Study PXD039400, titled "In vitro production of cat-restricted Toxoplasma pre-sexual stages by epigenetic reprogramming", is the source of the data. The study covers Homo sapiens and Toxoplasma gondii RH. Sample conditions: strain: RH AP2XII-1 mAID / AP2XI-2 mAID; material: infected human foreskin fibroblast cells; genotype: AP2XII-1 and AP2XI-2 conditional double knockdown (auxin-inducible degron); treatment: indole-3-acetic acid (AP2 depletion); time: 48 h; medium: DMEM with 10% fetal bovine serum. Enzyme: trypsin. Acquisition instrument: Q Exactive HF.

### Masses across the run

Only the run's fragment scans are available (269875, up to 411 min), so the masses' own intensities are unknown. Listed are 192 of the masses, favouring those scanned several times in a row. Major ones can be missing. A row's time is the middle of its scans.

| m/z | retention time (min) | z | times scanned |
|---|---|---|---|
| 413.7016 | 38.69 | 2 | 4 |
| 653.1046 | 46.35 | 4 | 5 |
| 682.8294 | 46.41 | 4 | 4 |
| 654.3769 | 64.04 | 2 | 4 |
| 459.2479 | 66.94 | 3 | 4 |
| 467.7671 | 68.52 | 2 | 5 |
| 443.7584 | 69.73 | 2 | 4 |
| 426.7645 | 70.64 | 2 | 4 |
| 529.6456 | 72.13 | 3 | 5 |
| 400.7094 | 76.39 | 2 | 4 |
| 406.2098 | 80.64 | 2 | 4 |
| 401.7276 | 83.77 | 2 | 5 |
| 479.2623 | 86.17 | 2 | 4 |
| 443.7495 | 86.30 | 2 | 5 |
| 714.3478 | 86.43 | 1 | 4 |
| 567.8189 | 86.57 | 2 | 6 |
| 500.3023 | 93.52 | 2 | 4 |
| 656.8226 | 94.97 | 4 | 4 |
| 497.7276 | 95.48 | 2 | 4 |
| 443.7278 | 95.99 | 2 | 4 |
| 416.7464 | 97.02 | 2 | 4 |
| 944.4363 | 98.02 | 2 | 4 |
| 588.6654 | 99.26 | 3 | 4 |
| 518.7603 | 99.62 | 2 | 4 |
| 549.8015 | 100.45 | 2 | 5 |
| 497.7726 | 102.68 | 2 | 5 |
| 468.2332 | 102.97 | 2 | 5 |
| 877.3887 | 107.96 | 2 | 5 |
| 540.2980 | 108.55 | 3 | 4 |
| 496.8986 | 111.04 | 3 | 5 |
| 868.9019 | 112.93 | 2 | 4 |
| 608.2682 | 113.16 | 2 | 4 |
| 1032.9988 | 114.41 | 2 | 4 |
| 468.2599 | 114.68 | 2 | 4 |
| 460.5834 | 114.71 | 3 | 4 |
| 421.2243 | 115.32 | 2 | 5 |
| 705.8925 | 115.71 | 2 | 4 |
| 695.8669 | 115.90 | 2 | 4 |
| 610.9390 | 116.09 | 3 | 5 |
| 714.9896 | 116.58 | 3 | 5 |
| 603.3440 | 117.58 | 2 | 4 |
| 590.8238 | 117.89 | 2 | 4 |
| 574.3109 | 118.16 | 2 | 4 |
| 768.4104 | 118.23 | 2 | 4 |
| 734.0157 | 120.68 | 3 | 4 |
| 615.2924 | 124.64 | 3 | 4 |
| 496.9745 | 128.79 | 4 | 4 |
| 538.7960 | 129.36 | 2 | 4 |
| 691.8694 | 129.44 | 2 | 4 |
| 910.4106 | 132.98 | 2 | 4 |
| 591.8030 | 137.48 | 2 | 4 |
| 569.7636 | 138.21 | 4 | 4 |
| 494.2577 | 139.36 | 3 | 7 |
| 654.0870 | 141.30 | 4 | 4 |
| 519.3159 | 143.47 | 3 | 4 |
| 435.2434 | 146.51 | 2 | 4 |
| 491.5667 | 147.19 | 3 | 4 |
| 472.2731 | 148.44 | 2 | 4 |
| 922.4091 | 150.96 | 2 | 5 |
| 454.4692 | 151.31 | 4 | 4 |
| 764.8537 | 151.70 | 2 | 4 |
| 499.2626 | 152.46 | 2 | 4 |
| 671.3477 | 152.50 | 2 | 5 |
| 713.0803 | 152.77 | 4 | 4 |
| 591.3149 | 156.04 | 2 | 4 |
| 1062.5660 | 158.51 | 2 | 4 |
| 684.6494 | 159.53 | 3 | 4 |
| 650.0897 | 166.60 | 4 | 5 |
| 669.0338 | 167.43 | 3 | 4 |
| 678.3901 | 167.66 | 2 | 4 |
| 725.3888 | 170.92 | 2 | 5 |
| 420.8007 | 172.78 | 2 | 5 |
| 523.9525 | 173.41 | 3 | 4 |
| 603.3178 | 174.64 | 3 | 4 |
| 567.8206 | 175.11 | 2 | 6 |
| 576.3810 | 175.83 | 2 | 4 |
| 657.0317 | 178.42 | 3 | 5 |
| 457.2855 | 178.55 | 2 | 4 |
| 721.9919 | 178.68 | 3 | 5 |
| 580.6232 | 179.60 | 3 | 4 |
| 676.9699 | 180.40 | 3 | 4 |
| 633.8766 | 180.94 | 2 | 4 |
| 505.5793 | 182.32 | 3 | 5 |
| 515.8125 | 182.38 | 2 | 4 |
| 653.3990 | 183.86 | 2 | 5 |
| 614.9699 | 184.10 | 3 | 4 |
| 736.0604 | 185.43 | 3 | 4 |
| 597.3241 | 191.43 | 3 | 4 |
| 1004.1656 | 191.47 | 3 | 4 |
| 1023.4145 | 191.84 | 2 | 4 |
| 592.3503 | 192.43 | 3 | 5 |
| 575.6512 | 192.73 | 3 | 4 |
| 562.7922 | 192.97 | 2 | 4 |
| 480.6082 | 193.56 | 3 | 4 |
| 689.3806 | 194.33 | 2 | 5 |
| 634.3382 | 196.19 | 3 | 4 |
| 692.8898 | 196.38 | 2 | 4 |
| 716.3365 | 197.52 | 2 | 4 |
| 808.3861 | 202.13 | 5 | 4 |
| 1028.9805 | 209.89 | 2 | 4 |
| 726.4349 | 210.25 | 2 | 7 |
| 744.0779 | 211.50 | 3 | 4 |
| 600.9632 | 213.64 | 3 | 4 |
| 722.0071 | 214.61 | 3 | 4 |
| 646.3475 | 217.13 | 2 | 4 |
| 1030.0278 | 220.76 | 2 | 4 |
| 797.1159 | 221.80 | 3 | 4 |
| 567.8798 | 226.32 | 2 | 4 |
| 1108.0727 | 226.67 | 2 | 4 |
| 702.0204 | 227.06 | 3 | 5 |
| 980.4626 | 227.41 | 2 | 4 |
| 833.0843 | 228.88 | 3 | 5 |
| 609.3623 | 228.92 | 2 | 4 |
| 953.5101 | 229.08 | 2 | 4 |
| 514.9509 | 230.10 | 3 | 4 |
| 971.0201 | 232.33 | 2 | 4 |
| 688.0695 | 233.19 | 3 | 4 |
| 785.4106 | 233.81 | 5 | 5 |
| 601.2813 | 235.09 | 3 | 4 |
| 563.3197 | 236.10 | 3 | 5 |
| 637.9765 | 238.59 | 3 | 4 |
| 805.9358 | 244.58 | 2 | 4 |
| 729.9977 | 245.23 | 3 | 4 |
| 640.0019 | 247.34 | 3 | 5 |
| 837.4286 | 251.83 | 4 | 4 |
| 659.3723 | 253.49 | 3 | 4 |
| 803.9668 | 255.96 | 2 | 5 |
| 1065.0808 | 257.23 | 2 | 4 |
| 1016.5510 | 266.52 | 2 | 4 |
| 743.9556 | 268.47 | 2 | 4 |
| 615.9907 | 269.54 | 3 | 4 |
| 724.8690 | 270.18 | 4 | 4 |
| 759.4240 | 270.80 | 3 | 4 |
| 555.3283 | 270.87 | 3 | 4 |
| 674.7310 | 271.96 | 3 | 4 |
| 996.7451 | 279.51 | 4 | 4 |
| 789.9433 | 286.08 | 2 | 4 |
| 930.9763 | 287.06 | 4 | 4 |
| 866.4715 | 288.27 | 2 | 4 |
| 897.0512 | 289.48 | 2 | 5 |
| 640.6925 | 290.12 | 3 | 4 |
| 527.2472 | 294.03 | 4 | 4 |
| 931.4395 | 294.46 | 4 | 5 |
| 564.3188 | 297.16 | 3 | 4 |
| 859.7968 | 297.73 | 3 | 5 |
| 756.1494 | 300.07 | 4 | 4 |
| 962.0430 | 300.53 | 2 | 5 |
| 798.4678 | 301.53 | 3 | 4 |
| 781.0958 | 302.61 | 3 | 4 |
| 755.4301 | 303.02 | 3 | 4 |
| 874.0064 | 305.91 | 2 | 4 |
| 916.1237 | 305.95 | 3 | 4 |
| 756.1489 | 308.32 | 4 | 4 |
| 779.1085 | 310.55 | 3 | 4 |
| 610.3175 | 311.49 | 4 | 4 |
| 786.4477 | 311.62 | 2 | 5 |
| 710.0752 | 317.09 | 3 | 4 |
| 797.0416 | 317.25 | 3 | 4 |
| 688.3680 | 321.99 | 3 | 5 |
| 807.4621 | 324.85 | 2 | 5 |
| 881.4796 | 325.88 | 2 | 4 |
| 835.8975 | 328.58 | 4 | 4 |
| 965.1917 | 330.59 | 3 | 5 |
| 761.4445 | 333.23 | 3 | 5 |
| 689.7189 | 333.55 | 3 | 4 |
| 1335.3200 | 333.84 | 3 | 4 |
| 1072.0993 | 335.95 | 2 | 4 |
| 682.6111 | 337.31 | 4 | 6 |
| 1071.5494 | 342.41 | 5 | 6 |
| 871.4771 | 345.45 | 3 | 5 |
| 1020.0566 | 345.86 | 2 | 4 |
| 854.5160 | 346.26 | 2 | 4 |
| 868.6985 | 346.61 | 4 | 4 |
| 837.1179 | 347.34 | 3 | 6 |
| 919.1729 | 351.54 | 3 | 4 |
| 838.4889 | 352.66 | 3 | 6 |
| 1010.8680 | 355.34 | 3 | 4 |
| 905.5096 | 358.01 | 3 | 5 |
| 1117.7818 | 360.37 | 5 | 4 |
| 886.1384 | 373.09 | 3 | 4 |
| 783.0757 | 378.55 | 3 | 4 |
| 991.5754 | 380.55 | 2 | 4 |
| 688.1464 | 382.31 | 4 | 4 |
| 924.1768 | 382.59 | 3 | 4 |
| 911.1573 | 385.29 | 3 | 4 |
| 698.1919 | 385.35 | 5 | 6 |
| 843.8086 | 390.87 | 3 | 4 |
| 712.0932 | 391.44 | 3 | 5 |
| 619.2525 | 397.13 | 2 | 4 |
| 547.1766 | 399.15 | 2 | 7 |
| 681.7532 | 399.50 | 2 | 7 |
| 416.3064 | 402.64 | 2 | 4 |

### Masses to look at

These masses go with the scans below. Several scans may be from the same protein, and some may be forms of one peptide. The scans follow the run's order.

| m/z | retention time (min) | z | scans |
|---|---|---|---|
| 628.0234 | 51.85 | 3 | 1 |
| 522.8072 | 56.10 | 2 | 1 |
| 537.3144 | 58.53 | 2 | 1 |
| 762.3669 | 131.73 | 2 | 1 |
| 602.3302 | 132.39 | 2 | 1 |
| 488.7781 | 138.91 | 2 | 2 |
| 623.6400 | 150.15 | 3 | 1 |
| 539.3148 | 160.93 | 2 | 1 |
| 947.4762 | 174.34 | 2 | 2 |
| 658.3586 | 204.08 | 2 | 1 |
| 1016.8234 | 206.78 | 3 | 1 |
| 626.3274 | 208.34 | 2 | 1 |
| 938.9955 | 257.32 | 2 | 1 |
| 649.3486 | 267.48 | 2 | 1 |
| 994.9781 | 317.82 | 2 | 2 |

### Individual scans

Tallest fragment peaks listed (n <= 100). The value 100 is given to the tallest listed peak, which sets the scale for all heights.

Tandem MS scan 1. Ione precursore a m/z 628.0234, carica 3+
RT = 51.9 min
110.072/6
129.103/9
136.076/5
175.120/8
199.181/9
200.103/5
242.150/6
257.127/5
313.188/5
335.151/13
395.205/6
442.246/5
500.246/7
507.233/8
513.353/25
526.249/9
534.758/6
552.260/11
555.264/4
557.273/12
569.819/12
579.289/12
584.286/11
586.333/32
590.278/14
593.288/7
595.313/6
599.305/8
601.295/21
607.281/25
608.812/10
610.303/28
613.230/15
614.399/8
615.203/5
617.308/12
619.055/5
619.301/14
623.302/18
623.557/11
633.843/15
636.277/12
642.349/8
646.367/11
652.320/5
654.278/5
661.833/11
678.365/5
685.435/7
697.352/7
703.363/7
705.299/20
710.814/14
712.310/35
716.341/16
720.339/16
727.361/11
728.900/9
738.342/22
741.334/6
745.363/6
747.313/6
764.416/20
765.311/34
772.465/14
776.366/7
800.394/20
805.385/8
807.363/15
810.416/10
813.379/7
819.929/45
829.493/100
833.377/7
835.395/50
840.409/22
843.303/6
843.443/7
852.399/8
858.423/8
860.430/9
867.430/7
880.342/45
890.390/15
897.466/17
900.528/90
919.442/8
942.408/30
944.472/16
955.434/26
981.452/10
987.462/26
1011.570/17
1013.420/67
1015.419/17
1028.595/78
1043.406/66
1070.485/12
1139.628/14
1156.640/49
Matched peaks: y1 +R 175.120, y4 +PLK 513.353, y5 +T 614.399, y6 +A 685.435, y7 +S 772.465, y8 +G 829.493, y9 +A 900.528, y10 +Q 1028.595, y11 +Q 1156.640, y13++ +AQ 678.365, y14++ +T 728.900, y15++ +A 764.416, y9-NH3++ 442.246, y10-NH3 1011.570, y11-NH3 1139.628, y11-H2O++ 569.819, y12-H2O++ 633.843, y16-NH3++ 819.929, a2 199.181, int(QAG) 257.127, int(LQA) 313.188
Candidates:
1. ILQATAQQQAGSATPLKR, confident
Source protein: Dynein heavy chain, cytoplasmic (TGVEG_294550, A0A125YWN6, Toxoplasma gondii)

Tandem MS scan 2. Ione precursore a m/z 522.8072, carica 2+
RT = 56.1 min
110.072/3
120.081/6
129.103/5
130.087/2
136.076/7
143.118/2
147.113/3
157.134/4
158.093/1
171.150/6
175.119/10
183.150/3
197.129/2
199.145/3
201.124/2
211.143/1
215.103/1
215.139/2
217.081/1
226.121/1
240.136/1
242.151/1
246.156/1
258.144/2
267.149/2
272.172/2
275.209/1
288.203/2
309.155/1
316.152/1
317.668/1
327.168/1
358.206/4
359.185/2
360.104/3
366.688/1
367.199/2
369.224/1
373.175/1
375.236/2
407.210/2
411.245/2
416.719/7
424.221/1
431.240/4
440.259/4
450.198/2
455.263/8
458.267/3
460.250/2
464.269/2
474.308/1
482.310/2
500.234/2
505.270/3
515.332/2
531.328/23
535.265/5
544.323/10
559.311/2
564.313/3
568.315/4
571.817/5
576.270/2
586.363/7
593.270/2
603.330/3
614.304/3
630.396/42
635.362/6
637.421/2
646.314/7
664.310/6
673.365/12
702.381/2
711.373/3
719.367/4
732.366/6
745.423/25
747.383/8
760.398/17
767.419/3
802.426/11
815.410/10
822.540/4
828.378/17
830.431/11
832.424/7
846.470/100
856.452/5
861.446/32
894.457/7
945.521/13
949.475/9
Matched peaks: y1 +R 175.119, y3 +TV 375.236, y4 +V 474.308, y5 +G 531.328, y6 +V 630.396, y7 +D 745.423, y8 +T 846.470, b2 +VV 199.145, y1-NH3 158.093, y3-NH3 358.206, y9-H2O++ 464.269, a2 171.150, int(GVT-H2O) 240.136, int(GVT) 258.144, int(VTD) 316.152, int(TDVG) 373.175
Candidates:
1. VVTDVGVTVR, confident
Source protein: Dynein heavy chain, cytoplasmic (TGVEG_294550, A0A125YWN6, Toxoplasma gondii)

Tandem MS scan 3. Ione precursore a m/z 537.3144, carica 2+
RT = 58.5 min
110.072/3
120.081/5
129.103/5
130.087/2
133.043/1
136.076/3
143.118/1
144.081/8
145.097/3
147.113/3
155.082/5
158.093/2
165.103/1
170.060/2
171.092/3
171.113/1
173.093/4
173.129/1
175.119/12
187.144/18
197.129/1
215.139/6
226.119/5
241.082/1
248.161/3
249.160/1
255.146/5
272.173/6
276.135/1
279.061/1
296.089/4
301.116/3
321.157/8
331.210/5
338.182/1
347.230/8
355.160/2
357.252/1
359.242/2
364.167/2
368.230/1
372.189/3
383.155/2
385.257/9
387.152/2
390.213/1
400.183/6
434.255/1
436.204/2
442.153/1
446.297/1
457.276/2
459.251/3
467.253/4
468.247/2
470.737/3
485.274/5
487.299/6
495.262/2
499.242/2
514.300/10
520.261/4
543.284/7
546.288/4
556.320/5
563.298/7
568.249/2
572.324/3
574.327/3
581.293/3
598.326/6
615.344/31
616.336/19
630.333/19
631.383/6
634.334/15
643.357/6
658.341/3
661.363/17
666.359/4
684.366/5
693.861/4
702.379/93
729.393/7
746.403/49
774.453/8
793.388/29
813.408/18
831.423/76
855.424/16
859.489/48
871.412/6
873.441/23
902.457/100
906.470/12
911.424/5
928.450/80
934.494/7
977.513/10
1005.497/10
Matched peaks: y1 +K 147.113, y2 +T 248.161, y3 +V 347.230, y4 +V 446.297, y6 +QG 631.383, y7 +D 746.403, y8 +I 859.489, b2 +TL 215.139, y1-H2O 129.103, y1-NH3 130.087, b2-H2O 197.129, a2 187.144
Candidates:
1. TLIDQGVVTK, fairly confident
Source protein: Dynein heavy chain, cytoplasmic (TGVEG_294550, A0A125YWN6, Toxoplasma gondii)

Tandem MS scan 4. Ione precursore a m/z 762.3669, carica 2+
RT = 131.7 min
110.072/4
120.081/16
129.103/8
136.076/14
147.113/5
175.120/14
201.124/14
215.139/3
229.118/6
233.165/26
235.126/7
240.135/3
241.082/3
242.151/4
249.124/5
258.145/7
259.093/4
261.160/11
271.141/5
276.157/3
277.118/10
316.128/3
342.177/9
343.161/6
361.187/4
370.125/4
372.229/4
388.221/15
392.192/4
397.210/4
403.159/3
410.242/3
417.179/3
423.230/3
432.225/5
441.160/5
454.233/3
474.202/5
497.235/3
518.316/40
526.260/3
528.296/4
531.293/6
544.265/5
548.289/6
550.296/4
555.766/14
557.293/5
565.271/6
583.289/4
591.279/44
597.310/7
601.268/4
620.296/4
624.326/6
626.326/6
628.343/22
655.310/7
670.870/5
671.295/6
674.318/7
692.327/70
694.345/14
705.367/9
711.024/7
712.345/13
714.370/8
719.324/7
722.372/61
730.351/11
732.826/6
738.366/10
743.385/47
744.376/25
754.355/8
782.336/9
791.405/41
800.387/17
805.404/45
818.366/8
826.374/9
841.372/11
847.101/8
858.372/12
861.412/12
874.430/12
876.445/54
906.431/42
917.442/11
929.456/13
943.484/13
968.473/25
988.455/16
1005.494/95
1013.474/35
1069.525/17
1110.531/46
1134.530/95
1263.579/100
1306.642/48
Matched peaks: y1 +K 147.113, y2 +E 276.157, y4 +WE 591.279, y5 +T 692.327, y6 +L 805.404, y7 +A 876.445, y8 +E 1005.494, y9 +E 1134.530, y10 +E 1263.579, b2 +IF 261.160, b6 719.324, y1-H2O 129.103, y2-H2O 258.145, y5-H2O 674.318, y8-NH3 988.455, a2 233.165, int(TWE) 417.179, imm. F 120.081
Candidates:
1. IFEEEALTWEEK, confident
Source protein: Dynein heavy chain, cytoplasmic (TGVEG_294550, A0A125YWN6, Toxoplasma gondii)
Likely interfering peptide: GVNAIVYM(ox)IDAADR [z=2] - y1 175.120, b3 271.141, b4 342.177, y3 361.187, y4 432.225

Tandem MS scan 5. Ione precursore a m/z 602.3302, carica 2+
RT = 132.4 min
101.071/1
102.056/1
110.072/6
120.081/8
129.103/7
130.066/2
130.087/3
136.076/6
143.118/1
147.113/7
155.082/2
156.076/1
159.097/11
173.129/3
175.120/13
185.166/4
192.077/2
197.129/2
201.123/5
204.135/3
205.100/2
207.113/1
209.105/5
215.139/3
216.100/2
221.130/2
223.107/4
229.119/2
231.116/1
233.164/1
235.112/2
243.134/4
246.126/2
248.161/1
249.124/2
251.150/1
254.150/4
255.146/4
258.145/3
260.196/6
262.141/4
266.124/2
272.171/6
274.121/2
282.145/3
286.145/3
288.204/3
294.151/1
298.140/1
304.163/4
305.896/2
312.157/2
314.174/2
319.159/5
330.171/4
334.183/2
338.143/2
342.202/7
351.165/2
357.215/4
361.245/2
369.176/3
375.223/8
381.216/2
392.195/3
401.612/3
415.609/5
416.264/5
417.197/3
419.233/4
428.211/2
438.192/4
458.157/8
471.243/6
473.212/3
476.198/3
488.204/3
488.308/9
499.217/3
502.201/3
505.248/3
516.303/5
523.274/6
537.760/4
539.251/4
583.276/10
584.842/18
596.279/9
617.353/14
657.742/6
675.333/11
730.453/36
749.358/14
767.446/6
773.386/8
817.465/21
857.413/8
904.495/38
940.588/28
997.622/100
Matched peaks: y1 +K 147.113, y2 +D 262.141, y3 +L 375.223, y4 +L 488.308, y5 +E 617.353, y7 +SI 817.465, y8 +S 904.495, y1-H2O 129.103, y1-NH3 130.087, y3-H2O 357.215, b3-H2O 282.145, b4-H2O 369.176, a1 102.056
Candidates:
1. EGLSSIELLDK, fairly confident
Source protein: Dynein heavy chain, cytoplasmic (TGVEG_294550, A0A125YWN6, Toxoplasma gondii)

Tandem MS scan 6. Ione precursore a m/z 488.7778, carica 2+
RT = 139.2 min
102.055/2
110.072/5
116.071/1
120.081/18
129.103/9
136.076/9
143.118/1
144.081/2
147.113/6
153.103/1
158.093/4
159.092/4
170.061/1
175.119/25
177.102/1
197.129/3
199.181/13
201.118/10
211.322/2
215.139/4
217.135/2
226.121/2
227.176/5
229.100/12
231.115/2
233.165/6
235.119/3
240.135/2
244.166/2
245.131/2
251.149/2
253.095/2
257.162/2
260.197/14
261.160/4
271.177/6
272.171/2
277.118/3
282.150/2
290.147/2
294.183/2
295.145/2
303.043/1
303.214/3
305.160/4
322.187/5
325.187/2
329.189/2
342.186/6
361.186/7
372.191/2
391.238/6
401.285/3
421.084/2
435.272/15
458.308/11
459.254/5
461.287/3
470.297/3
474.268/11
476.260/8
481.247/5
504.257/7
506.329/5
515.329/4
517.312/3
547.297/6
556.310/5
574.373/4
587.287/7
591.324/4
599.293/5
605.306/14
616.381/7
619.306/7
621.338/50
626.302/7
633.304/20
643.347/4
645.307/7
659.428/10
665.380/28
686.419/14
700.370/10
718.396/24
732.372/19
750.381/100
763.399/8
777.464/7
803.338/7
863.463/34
Matched peaks: y1 +R 175.119, y2 +D 290.147, y3 +A 361.186, y4 +L 474.268, y5 +F 621.338, y6 +E 750.381, y7 +L 863.463, b2 +LL 227.176, y1-NH3 158.093, y6-H2O 732.372, a2 199.181, int(FL-CO) 233.165, int(FL) 261.160, int(EF) 277.118, imm. E 102.055, imm. F 120.081
Candidates:
1. LLEFLADR, confident
Source protein: Dynein heavy chain, cytoplasmic (TGVEG_294550, A0A125YWN6, Toxoplasma gondii)

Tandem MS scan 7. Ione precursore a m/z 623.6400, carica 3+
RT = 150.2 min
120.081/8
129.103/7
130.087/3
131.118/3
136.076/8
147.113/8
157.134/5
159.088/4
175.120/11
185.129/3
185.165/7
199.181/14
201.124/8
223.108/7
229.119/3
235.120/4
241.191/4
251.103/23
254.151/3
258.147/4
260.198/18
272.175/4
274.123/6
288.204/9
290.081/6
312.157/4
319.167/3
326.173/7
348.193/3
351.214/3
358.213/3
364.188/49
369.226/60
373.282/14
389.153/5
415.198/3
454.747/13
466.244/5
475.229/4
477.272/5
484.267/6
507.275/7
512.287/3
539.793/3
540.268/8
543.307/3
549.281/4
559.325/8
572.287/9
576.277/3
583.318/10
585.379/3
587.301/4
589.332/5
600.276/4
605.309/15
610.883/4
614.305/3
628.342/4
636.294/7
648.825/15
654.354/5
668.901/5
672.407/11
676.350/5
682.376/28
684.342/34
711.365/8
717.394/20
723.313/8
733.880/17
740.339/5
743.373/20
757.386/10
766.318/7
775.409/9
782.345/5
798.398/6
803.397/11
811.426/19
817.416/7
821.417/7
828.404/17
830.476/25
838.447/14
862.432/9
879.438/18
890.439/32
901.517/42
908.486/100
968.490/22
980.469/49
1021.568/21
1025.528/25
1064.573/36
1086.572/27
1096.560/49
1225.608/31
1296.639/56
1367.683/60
Matched peaks: y1 +K 147.113, y7 1025.528, y8 +A 1096.560, y9 +E 1225.608, y10 +A 1296.639, y10++ 648.825, y11 +A 1367.683, y11++ 684.342, y12++ +V 733.880, y13++ +E 798.398, b2 +LC(cam) 274.123, y1-H2O 129.103, y1-NH3 130.087, y2-H2O 258.147, y8-NH3++ 540.268, int(C(cam)EV) 389.153, imm. F 120.081, imm. Y 136.076
Candidates:
1. LC(cam)EVAAEAWRPYFEK, confident
Source protein: Dynein heavy chain, cytoplasmic (TGVEG_294550, A0A125YWN6, Toxoplasma gondii)

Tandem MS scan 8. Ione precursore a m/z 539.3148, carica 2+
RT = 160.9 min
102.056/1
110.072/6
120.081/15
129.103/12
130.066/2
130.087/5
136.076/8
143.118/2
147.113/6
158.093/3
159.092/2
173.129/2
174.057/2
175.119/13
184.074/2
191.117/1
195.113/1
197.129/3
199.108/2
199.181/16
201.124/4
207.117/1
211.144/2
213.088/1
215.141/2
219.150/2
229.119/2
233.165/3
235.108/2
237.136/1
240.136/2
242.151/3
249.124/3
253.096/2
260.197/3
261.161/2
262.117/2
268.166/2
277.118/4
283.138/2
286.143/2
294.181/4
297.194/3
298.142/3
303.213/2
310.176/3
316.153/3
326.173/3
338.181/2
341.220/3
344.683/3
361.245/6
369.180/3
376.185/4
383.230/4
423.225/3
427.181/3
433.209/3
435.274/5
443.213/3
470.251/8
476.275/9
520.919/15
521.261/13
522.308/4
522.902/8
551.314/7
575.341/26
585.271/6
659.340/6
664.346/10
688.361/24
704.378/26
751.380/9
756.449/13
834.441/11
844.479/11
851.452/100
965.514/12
Matched peaks: y1 +K 147.113, y2 +L 260.197, y3 +T 361.245, y4 +D 476.275, y5 +V 575.341, y6 +E 704.378, y7 +F 851.452, y1-H2O 129.103, y1-NH3 130.087, a2 199.181, int(TL-H2O) 197.129, int(EV-CO) 201.124, int(TL) 215.141, int(EV) 229.119, int(LF-CO) 233.165, int(FE-CO) 249.124, int(LF) 261.161, int(FE) 277.118, int(VDT-H2O) 298.142, int(VDT) 316.153, int(FEV) 376.185, imm. E 102.056, imm. F 120.081
Candidates:
1. LLFEVDTLK, confident
Source protein: Dynein heavy chain, cytoplasmic (TGVEG_294550, A0A125YWN6, Toxoplasma gondii)

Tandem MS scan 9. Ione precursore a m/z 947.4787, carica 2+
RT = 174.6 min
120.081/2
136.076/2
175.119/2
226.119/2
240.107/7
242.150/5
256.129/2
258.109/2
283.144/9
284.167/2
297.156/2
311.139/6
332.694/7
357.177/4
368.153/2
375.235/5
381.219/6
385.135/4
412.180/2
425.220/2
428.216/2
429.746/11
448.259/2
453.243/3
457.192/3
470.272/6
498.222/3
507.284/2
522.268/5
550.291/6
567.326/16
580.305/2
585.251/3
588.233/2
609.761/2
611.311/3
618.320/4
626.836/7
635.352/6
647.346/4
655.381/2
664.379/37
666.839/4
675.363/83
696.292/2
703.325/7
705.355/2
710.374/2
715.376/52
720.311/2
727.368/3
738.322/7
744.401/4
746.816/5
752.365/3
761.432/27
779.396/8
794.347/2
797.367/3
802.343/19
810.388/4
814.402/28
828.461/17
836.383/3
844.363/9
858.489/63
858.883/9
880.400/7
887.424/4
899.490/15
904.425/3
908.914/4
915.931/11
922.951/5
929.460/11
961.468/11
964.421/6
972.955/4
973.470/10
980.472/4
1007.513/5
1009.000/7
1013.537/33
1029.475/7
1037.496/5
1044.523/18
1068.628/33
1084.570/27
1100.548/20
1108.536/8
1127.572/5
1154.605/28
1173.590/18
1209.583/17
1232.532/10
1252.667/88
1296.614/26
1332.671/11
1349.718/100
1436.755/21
Matched peaks: y1 +R 175.119, y3 +SL 375.235, y5 +QD 618.320, y6 +P 715.376, y7 +L 828.461, y8 +A 899.490, y9 +N 1013.537, y10 +A 1084.570, y12 +PA 1252.667, y12++ 626.836, y13 +P 1349.718, y13++ 675.363, y14 +S 1436.755, b2 +FY 311.139, b7 810.388, y14-NH3++ 710.374, a2 283.144, int(PQ) 226.119, int(PPAANA) 522.268, imm. F 120.081, imm. Y 136.076
Candidates:
1. FYFSPPAANALPQDSLR, confident
Source protein: Dynein heavy chain, cytoplasmic (TGVEG_294550, A0A125YWN6, Toxoplasma gondii)

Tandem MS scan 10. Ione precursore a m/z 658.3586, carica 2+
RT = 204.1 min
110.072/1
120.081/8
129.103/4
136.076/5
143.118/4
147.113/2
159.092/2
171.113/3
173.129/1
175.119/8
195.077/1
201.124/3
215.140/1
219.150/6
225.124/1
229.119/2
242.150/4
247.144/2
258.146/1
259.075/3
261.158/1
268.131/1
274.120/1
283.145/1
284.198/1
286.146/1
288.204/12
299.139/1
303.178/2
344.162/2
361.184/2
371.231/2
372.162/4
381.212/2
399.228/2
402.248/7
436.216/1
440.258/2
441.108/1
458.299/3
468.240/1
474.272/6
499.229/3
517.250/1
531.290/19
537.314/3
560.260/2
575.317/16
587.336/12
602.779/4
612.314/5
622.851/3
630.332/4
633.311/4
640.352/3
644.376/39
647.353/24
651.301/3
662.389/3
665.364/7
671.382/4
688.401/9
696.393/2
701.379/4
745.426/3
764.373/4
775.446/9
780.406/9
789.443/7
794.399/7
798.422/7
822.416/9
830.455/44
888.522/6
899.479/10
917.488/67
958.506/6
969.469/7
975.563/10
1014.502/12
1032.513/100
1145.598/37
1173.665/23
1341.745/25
Matched peaks: y1 +R 175.119, y2 +Q 303.178, y3 +V 402.248, y4 +E 531.290, y5 +I 644.376, y6 +W 830.455, y7 +S 917.488, y8 +D 1032.513, y9 +L 1145.598, b2 +GL 171.113, b3 +L 284.198, b4 +D 399.228, y7-H2O 899.479, y8-H2O 1014.502, b4-H2O 381.212, a2 143.118, a4 371.231, int(LD-CO) 201.124, int(LD) 229.119, int(SW) 274.120, imm. W 159.092
Candidates:
1. GLLDSWIEVQR, confident
Source protein: Dynein heavy chain, cytoplasmic (TGVEG_294550, A0A125YWN6, Toxoplasma gondii)

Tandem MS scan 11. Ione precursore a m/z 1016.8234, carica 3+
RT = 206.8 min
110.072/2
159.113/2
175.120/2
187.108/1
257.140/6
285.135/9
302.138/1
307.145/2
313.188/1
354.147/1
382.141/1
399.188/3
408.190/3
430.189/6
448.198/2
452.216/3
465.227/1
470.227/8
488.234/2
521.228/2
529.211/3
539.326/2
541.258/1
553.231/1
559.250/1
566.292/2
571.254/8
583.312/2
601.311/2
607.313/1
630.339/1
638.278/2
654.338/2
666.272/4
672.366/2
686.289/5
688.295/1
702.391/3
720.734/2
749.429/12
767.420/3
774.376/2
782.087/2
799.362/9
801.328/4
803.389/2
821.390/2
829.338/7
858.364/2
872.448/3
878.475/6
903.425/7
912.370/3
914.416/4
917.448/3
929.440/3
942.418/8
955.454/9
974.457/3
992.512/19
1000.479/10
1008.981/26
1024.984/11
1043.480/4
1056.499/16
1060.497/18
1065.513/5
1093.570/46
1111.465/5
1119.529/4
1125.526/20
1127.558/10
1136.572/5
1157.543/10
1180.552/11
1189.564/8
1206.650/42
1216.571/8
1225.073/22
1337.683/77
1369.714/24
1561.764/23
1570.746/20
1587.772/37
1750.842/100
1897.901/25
Matched peaks: y2 +C(cam)K 307.145, y3 +T 408.190, y4 +Y 571.254, y5 +D 686.289, y6 +L 799.362, y8 +GV 955.454, y9 +T 1056.499, y10 +A 1127.558, y12 +PL 1337.683, y14 +SH 1561.764, y18++ 974.457, y19++ +T 1024.984, y20++ +A 1060.497, b2 +SV 187.108, b5 +ETA 488.234, b6 +L 601.311, b7 +A 672.366, b9 +QE 929.440, b10 +A 1000.479, b23++ 1125.526, y22-NH3++ 1180.552, b4-H2O 399.188, b5-H2O 470.227, b6-H2O 583.312, b7-H2O 654.338, a2 159.113, int(LAQ) 313.188, int(QEAT) 430.189, imm. H 110.072
Candidates:
1. SVETALAQEATGEAESHPLATGVLDYTC(cam)K, confident
Source protein: Dynein heavy chain, cytoplasmic (TGVEG_294550, A0A125YWN6, Toxoplasma gondii)

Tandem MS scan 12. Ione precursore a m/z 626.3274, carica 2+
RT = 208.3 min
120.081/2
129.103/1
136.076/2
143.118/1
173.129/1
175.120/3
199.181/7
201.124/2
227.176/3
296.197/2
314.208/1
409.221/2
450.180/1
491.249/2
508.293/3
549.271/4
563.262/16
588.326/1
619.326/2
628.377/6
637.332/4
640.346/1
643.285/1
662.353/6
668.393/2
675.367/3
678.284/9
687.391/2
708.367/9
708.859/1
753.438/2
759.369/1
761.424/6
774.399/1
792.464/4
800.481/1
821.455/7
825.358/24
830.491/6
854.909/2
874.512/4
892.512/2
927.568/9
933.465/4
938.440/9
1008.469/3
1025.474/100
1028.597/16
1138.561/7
Matched peaks: y1 +R 175.120, y3 +C(cam)D 450.180, y4 +L 563.262, y5 +D 678.284, y6 +F 825.358, y7 +L 938.440, y8 +S 1025.474, y9 +I 1138.561, b2 +II 227.176, b3 +S 314.208, b3-H2O 296.197, a2 199.181, int(IS-CO) 173.129, int(IS) 201.124, imm. F 120.081
Candidates:
1. IISLFDLC(cam)DR, confident
Source protein: Dynein heavy chain, cytoplasmic (TGVEG_294550, A0A125YWN6, Toxoplasma gondii)

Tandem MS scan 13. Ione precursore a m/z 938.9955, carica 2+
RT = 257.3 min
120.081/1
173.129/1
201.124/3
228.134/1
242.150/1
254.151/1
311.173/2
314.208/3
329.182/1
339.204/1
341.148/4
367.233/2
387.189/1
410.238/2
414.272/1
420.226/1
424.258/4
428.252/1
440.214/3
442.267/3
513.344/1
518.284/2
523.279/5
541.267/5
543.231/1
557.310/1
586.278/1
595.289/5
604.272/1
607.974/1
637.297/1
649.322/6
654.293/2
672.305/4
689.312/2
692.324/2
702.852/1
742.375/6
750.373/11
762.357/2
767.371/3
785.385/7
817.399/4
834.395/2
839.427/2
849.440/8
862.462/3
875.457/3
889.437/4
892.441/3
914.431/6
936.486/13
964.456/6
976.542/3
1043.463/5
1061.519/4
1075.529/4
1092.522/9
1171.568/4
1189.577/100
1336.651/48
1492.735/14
Matched peaks: y4 518.284, y5 +M 649.322, y6 +T 750.373, y7 +V 849.440, y8 +D 964.456, y10 +GA 1092.522, y11 +P 1189.577, y11++ 595.289, y12 +F 1336.651, y14 +GV 1492.735, b2 +SL 201.124, b3 +L 314.208, b5 +AG 442.267, y3-H2O 387.189, y11-H2O 1171.568, b4-H2O 367.233, b5-H2O 424.258, a2 173.129, a5 414.272, int(AGV) 228.134, int(LAG) 242.150, int(PGAD) 341.148, int(PGADV) 440.214, imm. F 120.081
Candidates:
1. SLLAGVFPGADVTMLEEK, confident
Source protein: Dynein heavy chain, cytoplasmic (TGVEG_294550, A0A125YWN6, Toxoplasma gondii)

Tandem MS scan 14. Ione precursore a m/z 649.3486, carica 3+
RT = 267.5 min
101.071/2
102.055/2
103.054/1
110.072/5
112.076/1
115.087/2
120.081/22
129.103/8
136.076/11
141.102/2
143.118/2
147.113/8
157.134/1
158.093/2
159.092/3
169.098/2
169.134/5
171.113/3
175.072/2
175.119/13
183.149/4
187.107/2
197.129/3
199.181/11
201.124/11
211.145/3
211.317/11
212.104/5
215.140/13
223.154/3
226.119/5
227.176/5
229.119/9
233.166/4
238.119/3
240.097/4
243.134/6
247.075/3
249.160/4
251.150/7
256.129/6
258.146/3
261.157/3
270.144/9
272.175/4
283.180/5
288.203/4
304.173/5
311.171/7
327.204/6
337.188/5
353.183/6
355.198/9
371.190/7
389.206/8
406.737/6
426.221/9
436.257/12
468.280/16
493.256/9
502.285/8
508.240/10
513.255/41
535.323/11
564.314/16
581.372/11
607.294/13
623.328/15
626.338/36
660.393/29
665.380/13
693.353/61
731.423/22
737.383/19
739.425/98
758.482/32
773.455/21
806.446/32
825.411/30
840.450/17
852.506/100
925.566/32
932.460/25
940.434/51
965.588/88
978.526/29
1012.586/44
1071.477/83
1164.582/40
Matched peaks: y1 +R 175.119, y2 +L 288.203, y4 +EF 564.314, y5 +E 693.353, y6 +L 806.446, y8 +TA 978.526, y10 +GE 1164.582, b2 +EI 243.134, y1-NH3 158.093, a1 102.055, a2 215.140, imm. Q 101.071, imm. F 120.081
Candidates:
1. EILVQAQGETALEEFLR, confident
Source protein: Dynein heavy chain, cytoplasmic (TGVEG_294550, A0A125YWN6, Toxoplasma gondii)

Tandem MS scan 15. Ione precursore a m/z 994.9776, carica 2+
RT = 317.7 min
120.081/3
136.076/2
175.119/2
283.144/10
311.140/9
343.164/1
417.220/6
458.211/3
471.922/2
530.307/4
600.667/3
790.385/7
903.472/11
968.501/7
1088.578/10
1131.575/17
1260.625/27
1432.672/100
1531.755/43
Matched peaks: y1 +R 175.119, y4 +GNA 417.220, y5 +I 530.307, y7 +EM 790.385, y8 +L 903.472, y10 +DL 1131.575, y11 +E 1260.625, y13 +GD 1432.672, y14 +V 1531.755, b2 +FY 311.140, b3 +F 458.211, a2 283.144, imm. F 120.081, imm. Y 136.076
Candidates:
1. FYFVGDEDLLEMIGNAR, confident
Source protein: Dynein heavy chain, cytoplasmic (TGVEG_294550, A0A125YWN6, Toxoplasma gondii)

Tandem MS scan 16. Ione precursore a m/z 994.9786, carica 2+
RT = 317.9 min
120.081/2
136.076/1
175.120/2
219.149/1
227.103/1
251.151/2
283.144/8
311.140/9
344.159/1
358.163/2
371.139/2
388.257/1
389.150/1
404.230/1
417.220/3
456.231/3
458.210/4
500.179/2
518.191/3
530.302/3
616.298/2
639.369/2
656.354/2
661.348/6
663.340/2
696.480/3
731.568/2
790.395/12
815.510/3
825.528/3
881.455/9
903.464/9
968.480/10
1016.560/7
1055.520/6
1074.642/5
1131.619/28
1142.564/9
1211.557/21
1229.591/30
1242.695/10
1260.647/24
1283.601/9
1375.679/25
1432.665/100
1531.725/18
The same precursor as scan 15 and at about the same time. Shared peaks include that scan's y1, y4, y5, y7, y8, y11, y13 and y14.
Matched peaks: y1 +R 175.120, y4 +GNA 417.220, y5 +I 530.302, y6 +M 661.348, y7 +E 790.395, y8 +L 903.464, y9 +L 1016.560, y11 +ED 1260.647, y12 +D 1375.679, y13 +G 1432.665, y14 +V 1531.725, b2 +FY 311.140, b3 +F 458.210, a2 283.144, int(EDL) 358.163, imm. F 120.081, imm. Y 136.076
Candidates:
1. FYFVGDEDLLEMIGNAR, confident
Source protein: Dynein heavy chain, cytoplasmic (TGVEG_294550, A0A125YWN6, Toxoplasma gondii)

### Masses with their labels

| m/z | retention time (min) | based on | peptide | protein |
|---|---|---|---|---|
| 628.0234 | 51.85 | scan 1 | ILQATAQQQAGSATPLKR | Dynein heavy chain, cytoplasmic (A0A125YWN6) |
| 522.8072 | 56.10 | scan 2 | VVTDVGVTVR | Dynein heavy chain, cytoplasmic (A0A125YWN6) |
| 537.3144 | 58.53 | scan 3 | TLIDQGVVTK | Dynein heavy chain, cytoplasmic (A0A125YWN6) |
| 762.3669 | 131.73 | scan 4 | IFEEEALTWEEK | Dynein heavy chain, cytoplasmic (A0A125YWN6) |
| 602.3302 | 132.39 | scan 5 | EGLSSIELLDK | Dynein heavy chain, cytoplasmic (A0A125YWN6) |
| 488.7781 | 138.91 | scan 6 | LLEFLADR | Dynein heavy chain, cytoplasmic (A0A125YWN6) |
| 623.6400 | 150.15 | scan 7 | LC(cam)EVAAEAWRPYFEK | Dynein heavy chain, cytoplasmic (A0A125YWN6) |
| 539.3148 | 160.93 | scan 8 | LLFEVDTLK | Dynein heavy chain, cytoplasmic (A0A125YWN6) |
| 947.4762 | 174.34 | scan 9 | FYFSPPAANALPQDSLR | Dynein heavy chain, cytoplasmic (A0A125YWN6) |
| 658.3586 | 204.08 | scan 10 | GLLDSWIEVQR | Dynein heavy chain, cytoplasmic (A0A125YWN6) |
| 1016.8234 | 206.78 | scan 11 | SVETALAQEATGEAESHPLATGVLDYTC(cam)K | Dynein heavy chain, cytoplasmic (A0A125YWN6) |
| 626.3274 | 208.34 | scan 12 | IISLFDLC(cam)DR | Dynein heavy chain, cytoplasmic (A0A125YWN6) |
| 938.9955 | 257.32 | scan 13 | SLLAGVFPGADVTMLEEK | Dynein heavy chain, cytoplasmic (A0A125YWN6) |
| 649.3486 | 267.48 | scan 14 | EILVQAQGETALEEFLR | Dynein heavy chain, cytoplasmic (A0A125YWN6) |
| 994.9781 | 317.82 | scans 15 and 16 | FYFVGDEDLLEMIGNAR | Dynein heavy chain, cytoplasmic (A0A125YWN6) |

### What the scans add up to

- Scans 1, 2, 3, 4, 5, 6, 7, 8, 9, 10, 11, 12, 13, 14, 15 and 16: 15 peptides of Dynein heavy chain, cytoplasmic (TGVEG_294550, A0A125YWN6, Toxoplasma gondii). These scans cover residues 1523-1539, 1590-1601, 1607-1617, 1704-1720, 1847-1893, 1912-1921, 1932-1948, 2074-2084, 2149-2158, 2233-2250, 2355-2372, 2415-2423 and 2520-2534 of its 4974 residues.